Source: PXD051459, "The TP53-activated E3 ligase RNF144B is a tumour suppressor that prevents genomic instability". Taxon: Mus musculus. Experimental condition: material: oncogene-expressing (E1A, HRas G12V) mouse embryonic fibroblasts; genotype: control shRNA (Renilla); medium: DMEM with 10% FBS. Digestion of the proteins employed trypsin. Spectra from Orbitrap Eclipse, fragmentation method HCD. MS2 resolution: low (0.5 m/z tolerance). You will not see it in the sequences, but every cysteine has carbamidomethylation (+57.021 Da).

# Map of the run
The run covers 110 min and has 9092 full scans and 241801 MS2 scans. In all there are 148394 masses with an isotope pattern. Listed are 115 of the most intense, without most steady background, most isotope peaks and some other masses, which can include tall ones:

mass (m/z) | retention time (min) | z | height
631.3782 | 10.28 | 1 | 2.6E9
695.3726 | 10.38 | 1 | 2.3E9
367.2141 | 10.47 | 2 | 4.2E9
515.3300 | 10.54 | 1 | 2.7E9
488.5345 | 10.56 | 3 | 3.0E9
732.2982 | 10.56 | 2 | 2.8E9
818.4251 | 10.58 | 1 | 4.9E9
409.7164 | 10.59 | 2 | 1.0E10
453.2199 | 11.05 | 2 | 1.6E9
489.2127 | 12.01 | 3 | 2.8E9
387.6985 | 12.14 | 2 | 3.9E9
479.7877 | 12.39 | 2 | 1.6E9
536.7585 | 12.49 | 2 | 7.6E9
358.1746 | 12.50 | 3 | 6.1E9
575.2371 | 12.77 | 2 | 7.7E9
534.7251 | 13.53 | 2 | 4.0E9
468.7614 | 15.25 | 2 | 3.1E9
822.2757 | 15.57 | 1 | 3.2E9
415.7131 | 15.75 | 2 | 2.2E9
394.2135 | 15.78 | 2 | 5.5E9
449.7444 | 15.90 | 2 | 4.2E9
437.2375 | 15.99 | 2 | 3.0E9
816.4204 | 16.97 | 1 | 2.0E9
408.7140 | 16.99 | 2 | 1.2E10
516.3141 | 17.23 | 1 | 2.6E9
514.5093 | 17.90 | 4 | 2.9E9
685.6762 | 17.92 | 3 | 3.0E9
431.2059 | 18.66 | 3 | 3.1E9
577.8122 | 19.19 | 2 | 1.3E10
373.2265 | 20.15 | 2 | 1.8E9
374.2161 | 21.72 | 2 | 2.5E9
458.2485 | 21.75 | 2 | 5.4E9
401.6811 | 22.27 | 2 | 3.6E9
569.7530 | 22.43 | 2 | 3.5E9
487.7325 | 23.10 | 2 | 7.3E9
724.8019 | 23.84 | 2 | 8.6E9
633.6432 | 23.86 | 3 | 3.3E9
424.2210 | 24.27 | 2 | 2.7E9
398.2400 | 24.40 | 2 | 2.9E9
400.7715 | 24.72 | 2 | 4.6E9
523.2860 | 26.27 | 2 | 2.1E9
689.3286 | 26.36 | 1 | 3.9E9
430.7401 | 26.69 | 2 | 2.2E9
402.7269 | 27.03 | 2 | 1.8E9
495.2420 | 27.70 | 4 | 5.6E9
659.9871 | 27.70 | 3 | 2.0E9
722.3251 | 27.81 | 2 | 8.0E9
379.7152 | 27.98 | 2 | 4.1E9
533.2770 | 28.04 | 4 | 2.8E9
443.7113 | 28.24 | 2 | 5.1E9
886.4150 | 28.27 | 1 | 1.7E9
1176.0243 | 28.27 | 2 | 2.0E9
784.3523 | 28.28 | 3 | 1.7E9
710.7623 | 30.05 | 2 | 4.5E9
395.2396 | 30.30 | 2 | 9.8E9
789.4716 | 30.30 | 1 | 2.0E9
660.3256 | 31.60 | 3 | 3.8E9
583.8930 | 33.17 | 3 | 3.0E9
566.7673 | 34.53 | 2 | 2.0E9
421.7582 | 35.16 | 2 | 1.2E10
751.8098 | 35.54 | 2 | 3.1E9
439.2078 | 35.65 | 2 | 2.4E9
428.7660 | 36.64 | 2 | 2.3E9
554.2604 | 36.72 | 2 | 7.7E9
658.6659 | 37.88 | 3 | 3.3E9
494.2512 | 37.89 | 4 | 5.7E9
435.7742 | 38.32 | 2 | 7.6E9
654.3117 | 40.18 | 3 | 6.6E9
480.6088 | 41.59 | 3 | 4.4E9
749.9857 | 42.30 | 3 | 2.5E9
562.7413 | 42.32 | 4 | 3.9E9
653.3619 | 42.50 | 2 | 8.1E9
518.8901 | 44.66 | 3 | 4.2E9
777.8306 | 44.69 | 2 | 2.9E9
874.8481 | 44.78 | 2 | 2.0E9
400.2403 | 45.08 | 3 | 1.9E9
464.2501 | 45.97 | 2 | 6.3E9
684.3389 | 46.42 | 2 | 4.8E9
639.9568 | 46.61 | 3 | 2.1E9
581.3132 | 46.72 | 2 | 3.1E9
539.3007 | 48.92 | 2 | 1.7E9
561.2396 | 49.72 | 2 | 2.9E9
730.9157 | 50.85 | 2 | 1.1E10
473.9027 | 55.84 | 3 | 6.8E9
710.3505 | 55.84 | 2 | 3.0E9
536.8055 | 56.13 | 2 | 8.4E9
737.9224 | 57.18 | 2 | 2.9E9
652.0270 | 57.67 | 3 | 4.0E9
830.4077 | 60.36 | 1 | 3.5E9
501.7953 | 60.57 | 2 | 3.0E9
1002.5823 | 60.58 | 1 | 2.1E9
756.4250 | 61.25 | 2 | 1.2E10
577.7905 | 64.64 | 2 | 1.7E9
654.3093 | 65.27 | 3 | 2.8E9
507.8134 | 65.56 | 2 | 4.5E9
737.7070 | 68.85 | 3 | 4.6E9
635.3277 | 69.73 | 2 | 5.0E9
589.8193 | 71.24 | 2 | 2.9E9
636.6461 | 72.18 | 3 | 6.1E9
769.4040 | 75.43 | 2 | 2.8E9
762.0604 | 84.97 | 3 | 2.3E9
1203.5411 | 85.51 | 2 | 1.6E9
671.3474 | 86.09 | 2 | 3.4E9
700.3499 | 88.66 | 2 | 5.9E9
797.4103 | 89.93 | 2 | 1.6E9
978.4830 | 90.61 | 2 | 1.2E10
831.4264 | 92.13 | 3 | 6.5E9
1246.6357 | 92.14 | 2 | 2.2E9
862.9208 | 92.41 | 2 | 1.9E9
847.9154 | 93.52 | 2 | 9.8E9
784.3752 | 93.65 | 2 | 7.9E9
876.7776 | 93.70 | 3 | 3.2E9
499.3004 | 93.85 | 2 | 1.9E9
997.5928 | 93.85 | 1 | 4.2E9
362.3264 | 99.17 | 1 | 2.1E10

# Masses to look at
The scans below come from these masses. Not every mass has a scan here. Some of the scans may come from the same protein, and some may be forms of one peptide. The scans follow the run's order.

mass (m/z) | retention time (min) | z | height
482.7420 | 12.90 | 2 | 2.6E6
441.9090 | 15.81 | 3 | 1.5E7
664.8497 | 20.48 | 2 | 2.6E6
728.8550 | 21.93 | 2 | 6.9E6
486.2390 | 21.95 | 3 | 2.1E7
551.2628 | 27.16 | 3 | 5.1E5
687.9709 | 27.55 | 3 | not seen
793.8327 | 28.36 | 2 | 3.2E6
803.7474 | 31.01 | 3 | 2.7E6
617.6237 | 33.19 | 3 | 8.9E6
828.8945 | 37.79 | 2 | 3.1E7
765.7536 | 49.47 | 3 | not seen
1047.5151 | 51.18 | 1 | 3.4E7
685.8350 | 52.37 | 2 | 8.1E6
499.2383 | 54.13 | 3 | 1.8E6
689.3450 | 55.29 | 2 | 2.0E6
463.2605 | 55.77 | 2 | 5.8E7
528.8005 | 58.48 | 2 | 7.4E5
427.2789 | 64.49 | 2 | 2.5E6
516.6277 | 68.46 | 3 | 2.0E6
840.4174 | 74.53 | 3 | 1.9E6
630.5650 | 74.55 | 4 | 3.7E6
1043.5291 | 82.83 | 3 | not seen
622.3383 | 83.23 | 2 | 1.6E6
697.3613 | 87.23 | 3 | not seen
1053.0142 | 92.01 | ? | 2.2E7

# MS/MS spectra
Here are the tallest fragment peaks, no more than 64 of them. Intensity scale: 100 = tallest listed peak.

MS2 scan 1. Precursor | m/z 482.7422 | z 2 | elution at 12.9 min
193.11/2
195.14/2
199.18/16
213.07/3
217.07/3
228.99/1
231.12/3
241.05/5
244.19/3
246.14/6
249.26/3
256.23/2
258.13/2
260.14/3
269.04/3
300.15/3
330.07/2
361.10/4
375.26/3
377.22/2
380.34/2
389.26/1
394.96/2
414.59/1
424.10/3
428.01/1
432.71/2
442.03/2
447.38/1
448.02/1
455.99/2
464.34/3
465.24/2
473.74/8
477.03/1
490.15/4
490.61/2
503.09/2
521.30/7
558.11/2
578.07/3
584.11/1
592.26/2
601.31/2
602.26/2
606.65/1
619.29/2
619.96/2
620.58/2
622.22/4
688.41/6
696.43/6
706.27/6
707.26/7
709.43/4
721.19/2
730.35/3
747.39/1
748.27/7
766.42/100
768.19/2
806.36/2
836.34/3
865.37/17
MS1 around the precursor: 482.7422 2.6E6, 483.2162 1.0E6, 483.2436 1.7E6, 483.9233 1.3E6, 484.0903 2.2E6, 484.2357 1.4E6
Ion assignments: 246.14 [y2 +VK], 361.10 [y3 +D], 521.30 [y4 +C], 622.22 [y5 +T], 709.43 [y6 +S], 766.42 [y7 +G], 865.37 [y8 +V], 199.18 [b2 +VV], 748.27 [y7-H2O]
Leading candidate: VVGSTCDVK 99%
From: Ataxin-2-like protein (Atxn2l, Q7TQH0)

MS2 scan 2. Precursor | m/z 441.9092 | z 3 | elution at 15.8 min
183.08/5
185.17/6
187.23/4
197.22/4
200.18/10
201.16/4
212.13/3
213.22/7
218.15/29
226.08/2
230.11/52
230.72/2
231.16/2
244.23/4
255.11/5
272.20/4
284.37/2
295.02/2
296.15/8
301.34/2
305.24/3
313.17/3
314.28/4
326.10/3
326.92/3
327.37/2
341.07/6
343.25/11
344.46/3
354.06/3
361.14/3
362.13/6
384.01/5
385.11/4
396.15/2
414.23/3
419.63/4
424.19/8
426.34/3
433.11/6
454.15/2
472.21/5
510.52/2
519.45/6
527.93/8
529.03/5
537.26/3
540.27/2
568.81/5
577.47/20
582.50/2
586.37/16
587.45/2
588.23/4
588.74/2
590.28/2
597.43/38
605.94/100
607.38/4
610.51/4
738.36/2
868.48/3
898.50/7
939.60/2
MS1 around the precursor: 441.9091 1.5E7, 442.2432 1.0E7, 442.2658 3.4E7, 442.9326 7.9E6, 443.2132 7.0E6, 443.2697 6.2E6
Ion assignments: 272.20 [y2 +PR], 343.25 [y3 +A], 472.21 [y4 +E], 586.37 [y6 +GG], 898.50 [y9 +PSQ], 527.93 [y10(2+) +R], 577.47 [y11(2+) +V], 605.94 [y12(2+) +G], 426.34 [b4], 610.51 [b6 +PS], 738.36 [b7 +Q], 587.45 [y6 isotope]
Leading candidate: LGVRPSQGGEAPR 99%
From: Fibronectin (Fn1, P11276)

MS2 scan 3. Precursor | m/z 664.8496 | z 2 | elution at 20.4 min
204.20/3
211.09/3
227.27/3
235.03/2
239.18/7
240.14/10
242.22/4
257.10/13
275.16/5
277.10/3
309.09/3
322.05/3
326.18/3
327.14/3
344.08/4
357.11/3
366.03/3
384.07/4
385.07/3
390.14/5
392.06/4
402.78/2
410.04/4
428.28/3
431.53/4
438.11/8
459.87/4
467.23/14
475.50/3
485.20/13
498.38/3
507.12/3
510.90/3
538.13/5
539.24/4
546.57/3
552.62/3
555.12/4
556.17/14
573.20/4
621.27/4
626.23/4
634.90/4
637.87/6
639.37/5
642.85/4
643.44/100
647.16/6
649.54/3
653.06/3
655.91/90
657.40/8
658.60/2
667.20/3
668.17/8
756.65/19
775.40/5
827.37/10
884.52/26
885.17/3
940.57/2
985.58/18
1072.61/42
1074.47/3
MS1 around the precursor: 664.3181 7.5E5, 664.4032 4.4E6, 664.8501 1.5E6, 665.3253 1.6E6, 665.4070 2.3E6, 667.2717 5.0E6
Ion assignments: 643.44 [y6], 756.65 [y7 +I], 827.37 [y8 +A], 884.52 [y9 +G], 985.58 [y10 +T], 1072.61 [y11 +S], 257.10 [b2 +QQ], 344.08 [b3 +S], 573.20 [b6 +TGA], 239.18 [b2-H2O], 240.14 [b2-NH3], 326.18 [b3-H2O], 327.14 [b3-NH3], 428.28 [b4-NH3], 485.20 [b5-NH3], 556.17 [b6-NH3], 668.17 [b7-H2O], 655.91 [parent-H2O(2+)]
Leading candidate: QQSTGAIPATQAR 99%
From: Target of Myb1 membrane trafficking protein (Tom1, O88746)

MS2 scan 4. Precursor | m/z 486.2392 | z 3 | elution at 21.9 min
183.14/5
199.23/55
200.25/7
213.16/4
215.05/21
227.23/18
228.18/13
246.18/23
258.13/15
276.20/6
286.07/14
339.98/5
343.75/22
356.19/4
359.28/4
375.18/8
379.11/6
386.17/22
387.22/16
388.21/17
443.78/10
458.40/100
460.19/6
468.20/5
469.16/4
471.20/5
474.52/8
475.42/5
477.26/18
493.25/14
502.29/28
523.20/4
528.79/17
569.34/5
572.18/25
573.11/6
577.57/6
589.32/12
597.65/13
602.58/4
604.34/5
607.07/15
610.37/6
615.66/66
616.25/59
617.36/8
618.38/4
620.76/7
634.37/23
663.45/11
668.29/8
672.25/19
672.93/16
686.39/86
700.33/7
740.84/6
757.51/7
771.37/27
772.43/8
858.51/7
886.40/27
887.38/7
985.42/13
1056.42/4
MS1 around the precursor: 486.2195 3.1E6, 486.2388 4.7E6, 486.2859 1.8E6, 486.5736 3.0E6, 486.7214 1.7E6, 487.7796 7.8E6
Ion assignments: 246.18 [y2 +AR], 375.18 [y3 +E], 634.37 [y6 +GSD], 771.37 [y7 +H], 386.17 [y7(2+)], 258.13 [y7(3+)], 886.40 [y8 +D], 443.78 [y8(2+)], 985.42 [y9 +V], 493.25 [y9(2+)], 1056.42 [y10 +A], 528.79 [y10(2+)], 572.18 [y11(2+) +S], 615.66 [y12(2+) +S], 672.25 [y13(2+) +L], 227.23 [b2 +LL], 686.39 [b7], 343.75 [b7(2+)], 663.45 [y13-H2O(2+)], 199.23 [a2], 772.43 [y7 isotope], 887.38 [y8 isotope]
Leading candidate: LLSSAVDHGSDEAR 99%
From: T-complex protein 1 subunit beta (Cct2, P80314)

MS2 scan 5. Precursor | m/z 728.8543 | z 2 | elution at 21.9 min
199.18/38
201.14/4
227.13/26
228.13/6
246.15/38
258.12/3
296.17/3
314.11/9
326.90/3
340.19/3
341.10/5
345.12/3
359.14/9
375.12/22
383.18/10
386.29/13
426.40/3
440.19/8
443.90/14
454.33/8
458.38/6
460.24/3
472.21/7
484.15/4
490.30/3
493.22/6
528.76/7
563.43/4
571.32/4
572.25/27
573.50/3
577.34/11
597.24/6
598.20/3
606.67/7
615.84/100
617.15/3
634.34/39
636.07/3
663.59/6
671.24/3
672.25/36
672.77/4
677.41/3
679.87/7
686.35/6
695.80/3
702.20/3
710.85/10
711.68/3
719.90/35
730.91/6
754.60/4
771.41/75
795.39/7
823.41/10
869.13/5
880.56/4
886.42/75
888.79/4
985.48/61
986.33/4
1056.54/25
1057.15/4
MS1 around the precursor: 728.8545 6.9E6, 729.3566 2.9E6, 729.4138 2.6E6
The same neutral mass as scan 4, in a different charge state and at about the same time. Shared peaks include that scan's y8, y8(2+), y9, y10, y10(2+), y11(2+), y12(2+) and y13(2+).
Ion assignments: 246.15 [y2 +AR], 375.12 [y3 +E], 490.30 [y4 +D], 577.34 [y5 +S], 634.34 [y6 +G], 771.41 [y7 +H], 386.29 [y7(2+)], 886.42 [y8 +D], 443.90 [y8(2+)], 985.48 [y9 +V], 1056.54 [y10 +A], 528.76 [y10(2+)], 572.25 [y11(2+) +S], 615.84 [y12(2+) +S], 672.25 [y13(2+) +L], 227.13 [b2 +LL], 314.11 [b3 +S], 571.32 [b6 +SAV], 686.35 [b7 +D], 823.41 [b8 +H], 880.56 [b9 +G], 296.17 [b3-H2O], 383.18 [b4-H2O], 454.33 [b5-H2O], 199.18 [a2], 719.90 [parent-H2O(2+)], 986.33 [y9 isotope]
Leading candidate: LLSSAVDHGSDEAR 99%
From: T-complex protein 1 subunit beta (Cct2, P80314)

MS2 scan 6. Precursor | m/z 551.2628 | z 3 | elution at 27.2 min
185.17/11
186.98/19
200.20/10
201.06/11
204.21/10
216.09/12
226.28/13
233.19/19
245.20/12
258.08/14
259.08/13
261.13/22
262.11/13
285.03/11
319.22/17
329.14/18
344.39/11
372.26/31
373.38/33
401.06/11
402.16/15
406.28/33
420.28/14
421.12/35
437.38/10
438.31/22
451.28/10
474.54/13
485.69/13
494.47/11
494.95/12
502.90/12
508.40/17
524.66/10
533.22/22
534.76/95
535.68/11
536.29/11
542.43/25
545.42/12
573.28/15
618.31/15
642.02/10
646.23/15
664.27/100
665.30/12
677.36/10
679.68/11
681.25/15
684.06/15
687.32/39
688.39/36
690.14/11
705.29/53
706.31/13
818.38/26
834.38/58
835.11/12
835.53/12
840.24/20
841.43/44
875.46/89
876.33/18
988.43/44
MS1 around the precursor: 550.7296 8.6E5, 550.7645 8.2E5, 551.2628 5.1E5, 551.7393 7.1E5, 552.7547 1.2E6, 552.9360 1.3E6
Ion assignments: 262.11 [y2 +SR], 319.22 [y3 +G], 406.28 [y4 +S], 664.27 [y6 +EE], 834.38 [y8 +GL], 474.54 [y9(2+) +L], 705.29 [b7], 818.38 [b8 +L], 875.46 [b9 +G], 438.31 [b9(2+)], 988.43 [b10 +L], 494.95 [b10(2+)], 646.23 [y6-H2O], 533.22 [a5], 618.31 [b6 or y13(2+)], 545.42 [parent-H2O(3+)], 665.30 [y6 isotope], 706.31 [b7 isotope], 876.33 [b9 isotope]
Leading candidate: RMEGSGSLGLEESGSR 99%
From: Nuclear inhibitor of protein phosphatase 1 (Ppp1r8, Q8R3G1)

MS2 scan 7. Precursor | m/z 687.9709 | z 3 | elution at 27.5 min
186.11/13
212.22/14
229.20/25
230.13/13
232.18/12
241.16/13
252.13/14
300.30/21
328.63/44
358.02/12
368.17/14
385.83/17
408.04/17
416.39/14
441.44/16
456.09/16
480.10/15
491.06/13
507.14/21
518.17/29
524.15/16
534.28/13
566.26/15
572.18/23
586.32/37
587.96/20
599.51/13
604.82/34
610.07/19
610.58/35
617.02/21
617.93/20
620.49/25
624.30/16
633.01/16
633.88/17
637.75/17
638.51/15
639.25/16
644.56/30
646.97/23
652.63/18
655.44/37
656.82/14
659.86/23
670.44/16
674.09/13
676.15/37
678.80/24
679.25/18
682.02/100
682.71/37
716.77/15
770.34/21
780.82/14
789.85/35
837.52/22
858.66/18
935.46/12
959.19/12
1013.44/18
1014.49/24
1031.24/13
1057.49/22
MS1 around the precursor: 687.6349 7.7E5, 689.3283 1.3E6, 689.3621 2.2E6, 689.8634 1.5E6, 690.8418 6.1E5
Ion assignments: nothing assigned
Leading candidate: unidentified

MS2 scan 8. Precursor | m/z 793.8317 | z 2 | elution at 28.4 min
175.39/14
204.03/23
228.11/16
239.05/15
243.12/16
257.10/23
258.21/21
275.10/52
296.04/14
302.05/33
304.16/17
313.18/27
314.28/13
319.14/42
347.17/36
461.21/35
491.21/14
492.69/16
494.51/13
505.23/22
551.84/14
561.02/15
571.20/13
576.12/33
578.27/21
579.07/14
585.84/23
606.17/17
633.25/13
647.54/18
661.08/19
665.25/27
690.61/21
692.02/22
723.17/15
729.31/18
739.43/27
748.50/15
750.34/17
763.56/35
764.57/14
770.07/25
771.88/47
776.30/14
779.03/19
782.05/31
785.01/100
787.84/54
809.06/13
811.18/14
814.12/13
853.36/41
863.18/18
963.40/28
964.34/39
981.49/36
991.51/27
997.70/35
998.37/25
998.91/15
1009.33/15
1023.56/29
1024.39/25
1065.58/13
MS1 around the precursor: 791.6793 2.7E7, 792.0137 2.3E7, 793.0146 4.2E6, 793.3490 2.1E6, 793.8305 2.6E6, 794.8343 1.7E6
Ion assignments: 275.10 [y2 +QK], 461.21 [y4 +AD], 576.12 [y5 +D], 739.43 [y6 +Y], 853.36 [y7 +N], 981.49 [y8 +Q], 491.21 [y8(2+)], 347.17 [b2 +WC], 505.23 [b4 +GT], 606.17 [b5 +T], 257.10 [y2-H2O], 963.40 [y8-H2O], 319.14 [a2], 578.27 [a5], 785.01 [parent-H2O(2+)]
Leading candidate: WCGTTQNYDADQK 95%
From: Fibronectin (Fn1, P11276)

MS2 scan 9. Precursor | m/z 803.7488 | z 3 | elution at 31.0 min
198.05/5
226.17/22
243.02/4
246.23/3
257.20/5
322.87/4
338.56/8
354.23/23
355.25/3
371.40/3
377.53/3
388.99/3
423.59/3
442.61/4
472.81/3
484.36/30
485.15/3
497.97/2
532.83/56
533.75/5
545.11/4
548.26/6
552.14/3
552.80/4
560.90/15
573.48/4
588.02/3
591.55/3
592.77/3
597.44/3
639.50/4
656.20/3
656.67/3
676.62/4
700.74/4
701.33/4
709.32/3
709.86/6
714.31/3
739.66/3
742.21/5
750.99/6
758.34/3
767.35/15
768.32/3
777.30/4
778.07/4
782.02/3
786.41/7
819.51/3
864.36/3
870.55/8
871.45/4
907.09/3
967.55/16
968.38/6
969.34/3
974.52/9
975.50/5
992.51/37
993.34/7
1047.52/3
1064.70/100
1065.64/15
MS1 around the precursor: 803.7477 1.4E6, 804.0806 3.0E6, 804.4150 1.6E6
Ion assignments: 246.23 [y2 +AR], 870.55 [y8], 967.55 [y9 +P], 484.36 [y9(2+)], 1064.70 [y10 +P], 532.83 [y10(2+)], 226.17 [b2 +PQ], 548.26 [b5 +PPQ], 864.36 [b8 +QTS], 992.51 [b9 +Q], 974.52 [b9-H2O], 871.45 [y8 isotope], 968.38 [y9 isotope], 993.34 [b9 isotope], 1065.64 [y10 isotope]
Leading candidate: PQPPQQTSQPQQPPPTQQAVAR 99%
From: Ataxin-2-like protein (Atxn2l, Q7TQH0)

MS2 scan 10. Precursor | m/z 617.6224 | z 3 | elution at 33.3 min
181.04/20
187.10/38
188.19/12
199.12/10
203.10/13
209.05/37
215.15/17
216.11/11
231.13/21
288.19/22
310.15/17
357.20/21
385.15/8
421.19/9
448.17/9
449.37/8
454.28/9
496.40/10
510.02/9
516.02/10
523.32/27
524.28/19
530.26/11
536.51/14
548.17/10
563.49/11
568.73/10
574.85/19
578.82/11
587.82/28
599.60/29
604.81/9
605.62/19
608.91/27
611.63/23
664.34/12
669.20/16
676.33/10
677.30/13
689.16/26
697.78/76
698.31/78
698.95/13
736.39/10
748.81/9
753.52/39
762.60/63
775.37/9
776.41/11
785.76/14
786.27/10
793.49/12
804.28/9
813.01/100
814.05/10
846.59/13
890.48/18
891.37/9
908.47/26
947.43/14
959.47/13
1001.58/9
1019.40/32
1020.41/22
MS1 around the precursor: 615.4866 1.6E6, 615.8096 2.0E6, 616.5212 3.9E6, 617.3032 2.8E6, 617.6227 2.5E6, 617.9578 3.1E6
Ion assignments: 563.49 [y4], 664.34 [y5 +T], 793.49 [y6 +E], 908.47 [y7 +D], 523.32 [y8(2+) +H], 587.82 [y9(2+) +E], 698.31 [y11(2+) +GY], 762.60 [y12(2+) +E], 813.01 [y13(2+) +T], 677.30 [b6], 776.41 [y6-NH3], 753.52 [y12-H2O(2+)], 310.15 [b3-H2O], 199.12 [a2], 209.05 [b2-H2O or y3(2+)]
Leading candidate: EPTEGYEHDETFLRK 99%
From: Multifunctional methyltransferase subunit TRM112-like protein (Trmt112, Q9DCG9)

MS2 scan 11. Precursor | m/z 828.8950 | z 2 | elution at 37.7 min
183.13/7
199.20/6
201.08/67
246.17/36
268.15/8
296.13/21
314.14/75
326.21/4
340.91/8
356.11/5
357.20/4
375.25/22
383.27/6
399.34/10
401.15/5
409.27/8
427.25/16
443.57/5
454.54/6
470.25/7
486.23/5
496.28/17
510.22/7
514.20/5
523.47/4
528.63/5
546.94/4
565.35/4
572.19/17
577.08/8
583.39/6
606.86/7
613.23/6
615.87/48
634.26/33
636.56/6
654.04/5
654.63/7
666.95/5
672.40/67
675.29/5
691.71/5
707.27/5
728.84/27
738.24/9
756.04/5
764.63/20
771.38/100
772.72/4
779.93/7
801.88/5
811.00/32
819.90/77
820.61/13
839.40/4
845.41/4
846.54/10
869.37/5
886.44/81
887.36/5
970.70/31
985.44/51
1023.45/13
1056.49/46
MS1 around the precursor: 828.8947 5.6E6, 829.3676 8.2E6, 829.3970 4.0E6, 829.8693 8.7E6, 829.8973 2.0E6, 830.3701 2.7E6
Relative to scan 4, this peptide measures about 200.08 Da heavier. Recurring here: that scan's y2, y3, y6, y9, y10, y11(2+) and y12(2+). Shifted by that mass: that scan's b2 to 427.25 (b4 here).
Ion assignments: 246.17 [y2 +AR], 375.25 [y3 +E], 577.08 [y5 +SD], 634.26 [y6 +G], 985.44 [y9 +VDH], 1056.49 [y10 +A], 572.19 [y11(2+) +S], 615.87 [y12(2+) +S], 728.84 [y14(2+) +LL], 764.63 [y15(2+) +A], 201.08 [b2 +EA], 314.14 [b3 +L], 427.25 [b4 +L], 514.20 [b5 +S], 672.40 [b7 +SA], 1023.45 [b10 +VDH], 869.37 [y8-NH3], 183.13 [b2-H2O], 296.13 [b3-H2O], 409.27 [b4-H2O], 496.28 [b5-H2O], 583.39 [b6-H2O], 399.34 [a4], 486.23 [a5], 771.38 [y7 or b8], 886.44 [y8 or b9], 819.90 [parent-H2O(2+)]
Leading candidate: EALLSSAVDHGSDEAR 99%
From: T-complex protein 1 subunit beta (Cct2, P80314)

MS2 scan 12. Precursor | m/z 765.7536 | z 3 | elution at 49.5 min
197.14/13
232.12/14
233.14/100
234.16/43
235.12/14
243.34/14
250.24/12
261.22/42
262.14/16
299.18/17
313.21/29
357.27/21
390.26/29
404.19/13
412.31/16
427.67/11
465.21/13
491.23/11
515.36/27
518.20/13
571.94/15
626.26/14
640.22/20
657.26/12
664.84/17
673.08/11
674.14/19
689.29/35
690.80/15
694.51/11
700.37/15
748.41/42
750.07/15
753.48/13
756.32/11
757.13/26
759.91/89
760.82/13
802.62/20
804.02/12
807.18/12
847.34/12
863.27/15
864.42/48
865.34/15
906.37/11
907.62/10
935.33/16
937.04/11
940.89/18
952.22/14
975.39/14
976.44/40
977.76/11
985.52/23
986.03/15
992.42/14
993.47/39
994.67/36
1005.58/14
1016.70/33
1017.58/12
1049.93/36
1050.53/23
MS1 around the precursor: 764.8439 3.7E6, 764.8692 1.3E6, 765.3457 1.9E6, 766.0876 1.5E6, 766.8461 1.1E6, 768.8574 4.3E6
Ion assignments: 357.27 [y3 +PLK], 689.29 [y7], 802.62 [y8 +L], 1016.70 [y10 +TI], 935.33 [y17(2+)], 985.52 [y18(2+) +T], 1049.93 [y19(2+) +E], 197.14 [b2 +PV], 515.36 [b9(2+)], 571.94 [b10(2+) +L], 690.80 [b12(2+) +HT], 804.02 [b14(2+) +IL], 759.91 [parent-H2O(3+)], 1017.58 [y10 isotope]
Leading candidate: PVETHNLHTLHTILSTGSPLK 99%
From: Acetoacetyl-CoA synthetase (Aacs, Q9D2R0)

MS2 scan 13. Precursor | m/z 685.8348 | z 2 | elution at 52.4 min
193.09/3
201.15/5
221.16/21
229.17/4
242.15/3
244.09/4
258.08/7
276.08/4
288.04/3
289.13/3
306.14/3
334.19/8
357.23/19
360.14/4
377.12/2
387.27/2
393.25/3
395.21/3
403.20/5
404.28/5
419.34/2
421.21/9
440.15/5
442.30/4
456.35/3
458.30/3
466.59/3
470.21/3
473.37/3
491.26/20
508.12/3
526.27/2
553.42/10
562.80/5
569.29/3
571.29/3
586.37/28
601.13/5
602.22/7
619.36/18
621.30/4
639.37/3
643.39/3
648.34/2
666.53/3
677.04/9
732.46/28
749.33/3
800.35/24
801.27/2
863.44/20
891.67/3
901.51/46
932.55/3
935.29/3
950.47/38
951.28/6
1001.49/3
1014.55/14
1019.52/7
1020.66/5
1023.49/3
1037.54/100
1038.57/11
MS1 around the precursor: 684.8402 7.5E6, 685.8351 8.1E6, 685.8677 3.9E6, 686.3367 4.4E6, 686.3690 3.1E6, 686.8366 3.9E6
Ion assignments: 491.26 [y4], 619.36 [y5 +Q], 732.46 [y6 +I], 863.44 [y7 +M], 950.47 [y8 +S], 1037.54 [y9 +S], 221.16 [b2 +YG], 334.19 [b3 +I], 421.21 [b4 +S], 639.37 [b6 +SM], 258.08 [y2-H2O], 387.27 [y3-NH3], 932.55 [y8-H2O], 1019.52 [y9-H2O], 403.20 [b4-H2O], 621.30 [b6-H2O], 193.09 [a2], 306.14 [a3], 393.25 [a4], 677.04 [parent-H2O(2+)], 951.28 [y8 isotope], 1020.66 [y9-H2O isotope], 1038.57 [y9 isotope]
Leading candidate: YGISSMIQSQEK 99%
From: Aspartate--tRNA ligase, cytoplasmic (Dars1, Q922B2)

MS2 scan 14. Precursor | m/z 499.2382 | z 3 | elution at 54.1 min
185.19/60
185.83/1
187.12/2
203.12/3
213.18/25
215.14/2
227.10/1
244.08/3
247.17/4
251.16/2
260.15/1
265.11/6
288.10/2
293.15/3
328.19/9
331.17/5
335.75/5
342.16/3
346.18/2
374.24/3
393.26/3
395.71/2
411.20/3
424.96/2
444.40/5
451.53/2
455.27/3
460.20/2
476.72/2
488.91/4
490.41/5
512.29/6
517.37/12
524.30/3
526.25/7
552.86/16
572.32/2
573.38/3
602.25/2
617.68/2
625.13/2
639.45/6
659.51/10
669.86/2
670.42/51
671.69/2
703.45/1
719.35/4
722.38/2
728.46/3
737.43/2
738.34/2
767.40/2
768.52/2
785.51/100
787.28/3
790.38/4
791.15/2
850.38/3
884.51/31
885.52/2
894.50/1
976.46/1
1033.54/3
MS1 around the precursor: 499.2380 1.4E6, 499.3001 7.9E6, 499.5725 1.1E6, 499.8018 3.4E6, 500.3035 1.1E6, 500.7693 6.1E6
Ion assignments: 213.18 [y3(2+) +HLR], 512.29 [y4 +S], 659.51 [y5 +F], 790.38 [y6 +M], 395.71 [y6(2+)], 488.91 [y8(2+) +GE], 1033.54 [y9 +G], 517.37 [y9(2+)], 552.86 [y10(2+) +A], 293.15 [b2 +EY], 374.24 [b3-H2O], 265.11 [a2]
Leading candidate: EYVAGGEMFSHLR 99%
From: cAMP-dependent protein kinase catalytic subunit alpha (Prkaca, P05132)

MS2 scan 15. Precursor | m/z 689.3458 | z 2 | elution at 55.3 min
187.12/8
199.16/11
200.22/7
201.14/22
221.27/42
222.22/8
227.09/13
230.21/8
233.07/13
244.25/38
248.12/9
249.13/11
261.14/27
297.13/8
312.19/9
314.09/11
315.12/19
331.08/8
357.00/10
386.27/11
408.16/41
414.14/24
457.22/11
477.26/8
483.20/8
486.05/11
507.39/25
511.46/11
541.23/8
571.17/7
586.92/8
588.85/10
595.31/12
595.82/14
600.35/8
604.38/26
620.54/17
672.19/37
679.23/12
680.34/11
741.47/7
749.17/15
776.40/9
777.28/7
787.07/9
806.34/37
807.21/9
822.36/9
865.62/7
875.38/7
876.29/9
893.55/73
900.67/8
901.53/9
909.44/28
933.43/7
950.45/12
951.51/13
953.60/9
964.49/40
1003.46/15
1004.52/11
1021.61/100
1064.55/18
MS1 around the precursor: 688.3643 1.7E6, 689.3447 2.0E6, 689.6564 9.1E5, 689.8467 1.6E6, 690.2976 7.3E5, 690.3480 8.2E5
Ion assignments: 248.12 [y2 +TK], 408.16 [y3 +C], 507.39 [y4 +V], 620.54 [y5 +L], 806.34 [y7 +GE], 893.55 [y8 +S], 964.49 [y9 +A], 483.20 [y9(2+)], 1021.61 [y10 +G], 511.46 [y10(2+)], 604.38 [y11(2+) +W], 357.00 [b3 +AVW], 414.14 [b4 +G], 230.21 [y2-H2O], 875.38 [y8-H2O], 1003.46 [y10-H2O], 386.27 [a4], 457.22 [a5], 807.21 [y7 isotope], 1004.52 [y10-H2O isotope]
Leading candidate: AVWGASGELVCTK 99%
From: Acetoacetyl-CoA synthetase (Aacs, Q9D2R0)

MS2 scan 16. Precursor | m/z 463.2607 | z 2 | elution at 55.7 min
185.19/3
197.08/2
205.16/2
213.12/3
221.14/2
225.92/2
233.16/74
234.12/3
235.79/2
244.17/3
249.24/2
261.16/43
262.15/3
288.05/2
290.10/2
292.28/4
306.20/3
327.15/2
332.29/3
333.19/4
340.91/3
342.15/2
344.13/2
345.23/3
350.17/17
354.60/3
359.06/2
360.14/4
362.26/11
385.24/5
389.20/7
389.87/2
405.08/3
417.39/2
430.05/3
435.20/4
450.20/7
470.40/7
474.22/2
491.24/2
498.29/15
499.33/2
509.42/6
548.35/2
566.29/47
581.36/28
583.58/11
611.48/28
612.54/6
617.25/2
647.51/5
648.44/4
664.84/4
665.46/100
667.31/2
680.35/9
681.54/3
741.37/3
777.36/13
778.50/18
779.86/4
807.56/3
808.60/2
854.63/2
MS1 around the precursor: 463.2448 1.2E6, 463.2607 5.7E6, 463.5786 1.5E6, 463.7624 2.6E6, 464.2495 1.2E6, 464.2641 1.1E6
Ion assignments: 362.26 [y3 +TNK], 509.42 [y4 +F], 566.29 [y5 +G], 778.50 [y7 +LV], 360.14 [b3 +FLV], 417.39 [b4 +G], 345.23 [y3-NH3], 491.24 [y4-H2O], 548.35 [y5-H2O], 233.16 [a2], 332.29 [a3], 261.16 [y2 or b2], 665.46 [y6 or b6]
Leading candidate: FLVGFTNK 99%
From: Translocon-associated protein subunit alpha (Ssr1, Q9CY50)

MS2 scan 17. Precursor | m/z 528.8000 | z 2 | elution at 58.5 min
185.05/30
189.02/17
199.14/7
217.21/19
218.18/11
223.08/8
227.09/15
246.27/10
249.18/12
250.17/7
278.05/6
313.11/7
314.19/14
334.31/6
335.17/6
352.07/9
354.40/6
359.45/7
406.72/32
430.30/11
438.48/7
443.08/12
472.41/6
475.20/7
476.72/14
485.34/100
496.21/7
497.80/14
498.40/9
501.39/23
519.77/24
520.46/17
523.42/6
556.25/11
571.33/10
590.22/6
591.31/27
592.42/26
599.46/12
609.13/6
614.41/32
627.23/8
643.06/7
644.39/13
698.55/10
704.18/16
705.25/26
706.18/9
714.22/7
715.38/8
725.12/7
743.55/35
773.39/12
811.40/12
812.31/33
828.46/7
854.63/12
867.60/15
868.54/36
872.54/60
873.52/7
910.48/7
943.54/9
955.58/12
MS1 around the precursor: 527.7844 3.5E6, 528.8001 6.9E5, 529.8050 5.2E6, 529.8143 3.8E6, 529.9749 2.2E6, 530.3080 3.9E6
Ion assignments: 246.27 [y2 +VK], 359.45 [y3 +L], 430.30 [y4 +A], 501.39 [y5 +A], 614.41 [y6 +L], 743.55 [y7 +E], 872.54 [y8 +E], 485.34 [y9(2+) +P], 185.05 [b2 +SP], 314.19 [b3 +E], 443.08 [b4 +E], 556.25 [b5 +L], 627.23 [b6 +A], 811.40 [b8 +AL], 910.48 [b9 +V], 519.77 [parent-H2O(2+)], 873.52 [y8 isotope]
Leading candidate: SPEELAALVK 99%
From: Geranylgeranyl transferase type-2 subunit alpha (Rabggta, Q9JHK4)

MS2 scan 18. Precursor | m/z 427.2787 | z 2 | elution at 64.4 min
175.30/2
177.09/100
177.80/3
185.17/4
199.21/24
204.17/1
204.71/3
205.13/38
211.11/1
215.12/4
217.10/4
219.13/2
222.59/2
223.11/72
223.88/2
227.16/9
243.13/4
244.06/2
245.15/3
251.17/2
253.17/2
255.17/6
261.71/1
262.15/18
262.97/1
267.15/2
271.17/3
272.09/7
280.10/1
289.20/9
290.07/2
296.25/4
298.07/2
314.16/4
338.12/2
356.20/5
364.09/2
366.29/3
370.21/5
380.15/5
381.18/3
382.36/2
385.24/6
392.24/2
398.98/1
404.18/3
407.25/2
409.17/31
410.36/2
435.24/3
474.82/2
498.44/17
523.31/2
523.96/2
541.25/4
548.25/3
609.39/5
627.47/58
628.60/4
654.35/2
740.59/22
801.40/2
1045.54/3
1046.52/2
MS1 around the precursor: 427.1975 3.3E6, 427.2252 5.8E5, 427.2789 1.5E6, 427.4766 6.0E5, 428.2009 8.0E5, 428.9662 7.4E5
Ion assignments: 272.09 [y2 +PR], 385.24 [y3 +I], 498.44 [y4 +L], 627.47 [y5 +E], 314.16 [y5(2+)], 740.59 [y6 +L], 227.16 [b2 +IL], 356.20 [b3 +E], 255.17 [y2-NH3], 609.39 [y5-H2O], 199.21 [a2], 628.60 [y5 isotope]
Leading candidate: ILELIPR 95%
From: Target of Myb1 membrane trafficking protein (Tom1, O88746) (or a close relative)

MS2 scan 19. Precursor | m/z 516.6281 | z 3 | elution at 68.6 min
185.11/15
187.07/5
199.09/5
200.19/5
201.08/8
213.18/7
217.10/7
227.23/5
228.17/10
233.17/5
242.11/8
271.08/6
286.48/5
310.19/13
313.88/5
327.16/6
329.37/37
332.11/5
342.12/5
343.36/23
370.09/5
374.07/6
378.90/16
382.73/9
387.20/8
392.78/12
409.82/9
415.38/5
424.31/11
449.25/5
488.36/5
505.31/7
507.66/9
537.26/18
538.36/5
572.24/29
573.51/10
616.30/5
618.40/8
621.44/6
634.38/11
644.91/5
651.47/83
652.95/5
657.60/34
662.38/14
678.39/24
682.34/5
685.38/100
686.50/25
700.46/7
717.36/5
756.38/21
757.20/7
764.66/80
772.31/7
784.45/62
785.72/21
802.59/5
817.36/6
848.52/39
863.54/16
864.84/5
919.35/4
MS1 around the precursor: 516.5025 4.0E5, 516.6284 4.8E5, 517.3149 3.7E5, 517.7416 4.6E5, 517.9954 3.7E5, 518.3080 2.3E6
Ion assignments: 310.19 [y2 +YK], 424.31 [y3 +N], 537.26 [y4 +L], 651.47 [y5 +N], 382.73 [y6(2+) +I], 863.54 [y7 +V], 717.36 [y12(2+)], 271.08 [b3 +GGR], 572.24 [b6 +PFG], 685.38 [b7 +L], 343.36 [b7(2+)], 784.45 [b8 +V], 392.78 [b8(2+)], 449.25 [b9(2+) +I], 634.38 [y5-NH3], 538.36 [y4 isotope], 686.50 [b7 isotope]
Leading candidate: GGRPFGLVINLNYK 99%
From: Translocon-associated protein subunit alpha (Ssr1, Q9CY50)

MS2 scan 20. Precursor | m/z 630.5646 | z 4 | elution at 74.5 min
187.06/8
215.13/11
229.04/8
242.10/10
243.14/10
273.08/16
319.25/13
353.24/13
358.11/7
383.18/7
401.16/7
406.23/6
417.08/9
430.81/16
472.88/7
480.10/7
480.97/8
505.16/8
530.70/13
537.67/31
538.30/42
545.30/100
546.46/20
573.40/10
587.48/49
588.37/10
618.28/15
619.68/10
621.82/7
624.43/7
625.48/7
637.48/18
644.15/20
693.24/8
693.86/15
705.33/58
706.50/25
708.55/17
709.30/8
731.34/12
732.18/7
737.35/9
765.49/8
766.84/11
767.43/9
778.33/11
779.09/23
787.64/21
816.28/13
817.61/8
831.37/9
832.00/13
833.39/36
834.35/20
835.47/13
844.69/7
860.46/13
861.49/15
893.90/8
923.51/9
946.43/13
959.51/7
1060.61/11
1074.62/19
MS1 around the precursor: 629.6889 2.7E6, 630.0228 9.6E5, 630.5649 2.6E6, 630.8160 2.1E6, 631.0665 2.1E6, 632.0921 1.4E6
Ion assignments: 319.25 [y3 +SGR], 545.30 [y5 +PE], 705.33 [y6 +C], 353.24 [y6(2+)], 833.39 [y7 +Q], 946.43 [y8 +L], 406.23 [b3 +MHH], 505.16 [b4 +V], 618.28 [b5 +L], 731.34 [b6 +L], 860.46 [b7 +E], 430.81 [b7(2+)], 959.51 [b8 +V], 1074.62 [b9 +D], 537.67 [b9(2+)], 587.48 [b10(2+) +V], 644.15 [b11(2+) +L], 708.55 [b12(2+) +E], 787.64 [b14(2+) +GT], 215.13 [y2-NH3], 546.46 [y5 isotope], 706.50 [y6 isotope], 732.18 [b6 isotope], 834.35 [y7 isotope]
Leading candidate: MHHVLLEVDVLEGTLQCPESGR 99%
From: Multifunctional methyltransferase subunit TRM112-like protein (Trmt112, Q9DCG9)

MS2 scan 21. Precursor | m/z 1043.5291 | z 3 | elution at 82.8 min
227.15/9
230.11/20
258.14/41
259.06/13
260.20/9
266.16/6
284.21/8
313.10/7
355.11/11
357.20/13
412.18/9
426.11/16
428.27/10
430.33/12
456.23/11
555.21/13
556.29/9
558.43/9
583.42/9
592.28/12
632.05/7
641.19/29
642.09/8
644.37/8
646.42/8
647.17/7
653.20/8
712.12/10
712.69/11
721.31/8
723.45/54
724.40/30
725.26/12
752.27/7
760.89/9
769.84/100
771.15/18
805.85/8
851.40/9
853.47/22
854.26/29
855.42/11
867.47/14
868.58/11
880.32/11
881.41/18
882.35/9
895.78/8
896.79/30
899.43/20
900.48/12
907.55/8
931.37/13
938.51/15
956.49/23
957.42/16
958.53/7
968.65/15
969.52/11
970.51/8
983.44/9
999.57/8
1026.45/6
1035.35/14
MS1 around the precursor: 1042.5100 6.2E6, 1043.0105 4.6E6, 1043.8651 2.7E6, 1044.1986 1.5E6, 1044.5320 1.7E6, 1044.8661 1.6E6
Ion assignments: 260.20 [y2 +IK], 430.33 [y4 +GL], 723.45 [y7 +PPV], 867.47 [y9 +GS], 968.65 [y10 +T], 769.84 [y15(2+)], 853.47 [y17(2+) +PA], 456.23 [b5], 555.21 [b6 +V], 899.43 [b10], 956.49 [b11 +G], 760.89 [b16(2+)], 881.41 [b10-H2O], 428.27 [a5], 724.40 [y7 isotope], 882.35 [b10-H2O isotope], 900.48 [b10 isotope], 957.42 [b11 isotope], 969.52 [y10 isotope]
Leading candidate: VPMAGVGGTEGPEQLPAPCPSQTGSPPVGLIK 90%
From: Ataxin-2-like protein (Atxn2l, Q7TQH0)

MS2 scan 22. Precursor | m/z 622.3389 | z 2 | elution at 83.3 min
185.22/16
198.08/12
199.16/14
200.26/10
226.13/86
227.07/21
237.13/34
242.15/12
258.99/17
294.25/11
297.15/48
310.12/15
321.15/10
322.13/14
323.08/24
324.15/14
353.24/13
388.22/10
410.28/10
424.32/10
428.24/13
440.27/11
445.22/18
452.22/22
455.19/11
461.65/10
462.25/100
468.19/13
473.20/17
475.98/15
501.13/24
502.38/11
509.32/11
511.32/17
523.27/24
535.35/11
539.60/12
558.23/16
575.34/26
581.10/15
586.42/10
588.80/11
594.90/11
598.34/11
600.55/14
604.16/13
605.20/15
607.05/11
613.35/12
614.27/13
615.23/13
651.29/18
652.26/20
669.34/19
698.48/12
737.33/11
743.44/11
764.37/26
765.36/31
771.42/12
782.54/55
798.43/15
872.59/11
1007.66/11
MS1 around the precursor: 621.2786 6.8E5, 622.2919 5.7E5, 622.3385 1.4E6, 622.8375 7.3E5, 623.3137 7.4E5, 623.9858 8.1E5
Ion assignments: 237.13 [y2 +AF], 462.25 [y4 +PQ], 575.34 [y5 +L], 771.42 [y7 +PV], 185.22 [b2 +LA], 473.20 [b5 +SNS], 669.34 [b7 +PV], 782.54 [b8 +L], 1007.66 [b10 +PQ], 455.19 [b5-H2O], 651.29 [b7-H2O], 764.37 [b8-H2O], 765.36 [b8-NH3], 445.22 [a5 or y4-NH3], 613.35 [parent-H2O(2+)]
Leading candidate: LASNSPVLPQAF 85%
From: 26S proteasome non-ATPase regulatory subunit 9 (Psmd9, Q9CR00)

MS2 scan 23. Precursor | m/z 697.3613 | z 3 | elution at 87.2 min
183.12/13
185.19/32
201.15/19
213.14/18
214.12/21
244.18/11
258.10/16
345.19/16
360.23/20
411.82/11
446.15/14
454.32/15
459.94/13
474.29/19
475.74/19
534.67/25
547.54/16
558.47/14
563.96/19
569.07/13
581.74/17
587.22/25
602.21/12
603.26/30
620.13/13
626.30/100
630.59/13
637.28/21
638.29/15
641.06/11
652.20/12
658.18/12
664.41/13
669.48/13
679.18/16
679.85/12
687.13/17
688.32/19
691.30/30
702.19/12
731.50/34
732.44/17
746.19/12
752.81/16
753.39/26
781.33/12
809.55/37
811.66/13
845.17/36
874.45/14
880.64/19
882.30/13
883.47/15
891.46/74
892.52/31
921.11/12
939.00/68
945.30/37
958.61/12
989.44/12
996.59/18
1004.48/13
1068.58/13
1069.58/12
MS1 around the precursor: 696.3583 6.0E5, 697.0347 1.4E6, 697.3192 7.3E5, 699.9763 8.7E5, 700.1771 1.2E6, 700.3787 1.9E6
Ion assignments: 345.19 [y3 +GIR], 474.29 [y4 +E], 603.26 [y5 +E], 731.50 [y6 +Q], 891.46 [y7 +C], 446.15 [y7(2+)], 1004.48 [y8 +L], 752.81 [y13(2+)], 809.55 [y14(2+) +N], 213.14 [b2 +LV], 360.23 [b3 +F], 958.61 [b17(2+)], 1068.58 [b10-H2O], 185.19 [a2], 732.44 [y6 isotope], 892.52 [y7 isotope]
Leading candidate: LVFLNLQGNSLCQEEGIR 99%
From: Geranylgeranyl transferase type-2 subunit alpha (Rabggta, Q9JHK4)

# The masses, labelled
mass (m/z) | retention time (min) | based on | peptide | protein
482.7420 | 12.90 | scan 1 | VVGSTCDVK | Atxn2l
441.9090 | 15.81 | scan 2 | LGVRPSQGGEAPR | Fn1
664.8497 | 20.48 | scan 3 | QQSTGAIPATQAR | Tom1
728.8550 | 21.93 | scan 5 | LLSSAVDHGSDEAR | Cct2
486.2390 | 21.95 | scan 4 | LLSSAVDHGSDEAR | Cct2
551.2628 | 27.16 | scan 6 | RMEGSGSLGLEESGSR | Ppp1r8
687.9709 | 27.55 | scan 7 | unassigned | -
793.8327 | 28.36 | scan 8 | WCGTTQNYDADQK | Fn1
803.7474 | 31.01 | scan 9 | PQPPQQTSQPQQPPPTQQAVAR | Atxn2l
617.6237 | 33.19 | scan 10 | EPTEGYEHDETFLRK | Trmt112
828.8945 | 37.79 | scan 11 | EALLSSAVDHGSDEAR | Cct2
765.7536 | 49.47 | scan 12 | PVETHNLHTLHTILSTGSPLK | Aacs
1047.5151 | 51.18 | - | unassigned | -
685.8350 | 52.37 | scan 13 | YGISSMIQSQEK | Dars1
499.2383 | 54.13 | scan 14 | EYVAGGEMFSHLR | Prkaca
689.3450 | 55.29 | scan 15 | AVWGASGELVCTK | Aacs
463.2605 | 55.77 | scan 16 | FLVGFTNK | Ssr1
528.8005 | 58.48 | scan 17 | SPEELAALVK | Rabggta
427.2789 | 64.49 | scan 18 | ILELIPR | Tom1 (or a close relative)
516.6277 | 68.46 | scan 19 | GGRPFGLVINLNYK | Ssr1
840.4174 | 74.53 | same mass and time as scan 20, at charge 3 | MHHVLLEVDVLEGTLQCPESGR | Trmt112
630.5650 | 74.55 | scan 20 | MHHVLLEVDVLEGTLQCPESGR | Trmt112
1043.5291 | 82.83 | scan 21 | VPMAGVGGTEGPEQLPAPCPSQTGSPPVGLIK | Atxn2l
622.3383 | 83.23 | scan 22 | LASNSPVLPQAF | Psmd9
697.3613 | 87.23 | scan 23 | LVFLNLQGNSLCQEEGIR | Rabggta
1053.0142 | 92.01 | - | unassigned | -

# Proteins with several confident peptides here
- Scans 1, 9 and 21: 3 peptides of Ataxin-2-like protein (Atxn2l, Q7TQH0). These scans cover residues 4-25, 128-136 and 613-644 of its 1049 residues.
- Scans 2 and 8: 2 peptides of Fibronectin (Fn1, P11276). These scans cover residues 445-457 and 1116-1128 of its 2477 residues.
- Scans 3 and 18: 2 peptides of Target of Myb1 membrane trafficking protein (Tom1, O88746). These scans cover residues 268-274 and 403-415 of its 492 residues. 1 of the peptides could also come from a close relative.
- Scans 4, 5 and 11: 2 peptides of T-complex protein 1 subunit beta (Cct2, P80314). These scans cover residues 139-154 of its 535 residues.
- Scans 10 and 20: 2 peptides of Multifunctional methyltransferase subunit TRM112-like protein (Trmt112, Q9DCG9). These scans cover residues 69-105 of its 125 residues.
- Scans 12 and 15: 2 peptides of Acetoacetyl-CoA synthetase (Aacs, Q9D2R0). These scans cover residues 395-415 and 477-489 of its 672 residues.
- Scans 16 and 19: 2 peptides of Translocon-associated protein subunit alpha (Ssr1, Q9CY50). These scans cover residues 103-110 and 165-178 of its 286 residues.
- Scans 17 and 23: 2 peptides of Geranylgeranyl transferase type-2 subunit alpha (Rabggta, Q9JHK4). These scans cover residues 81-90 and 535-552 of its 567 residues.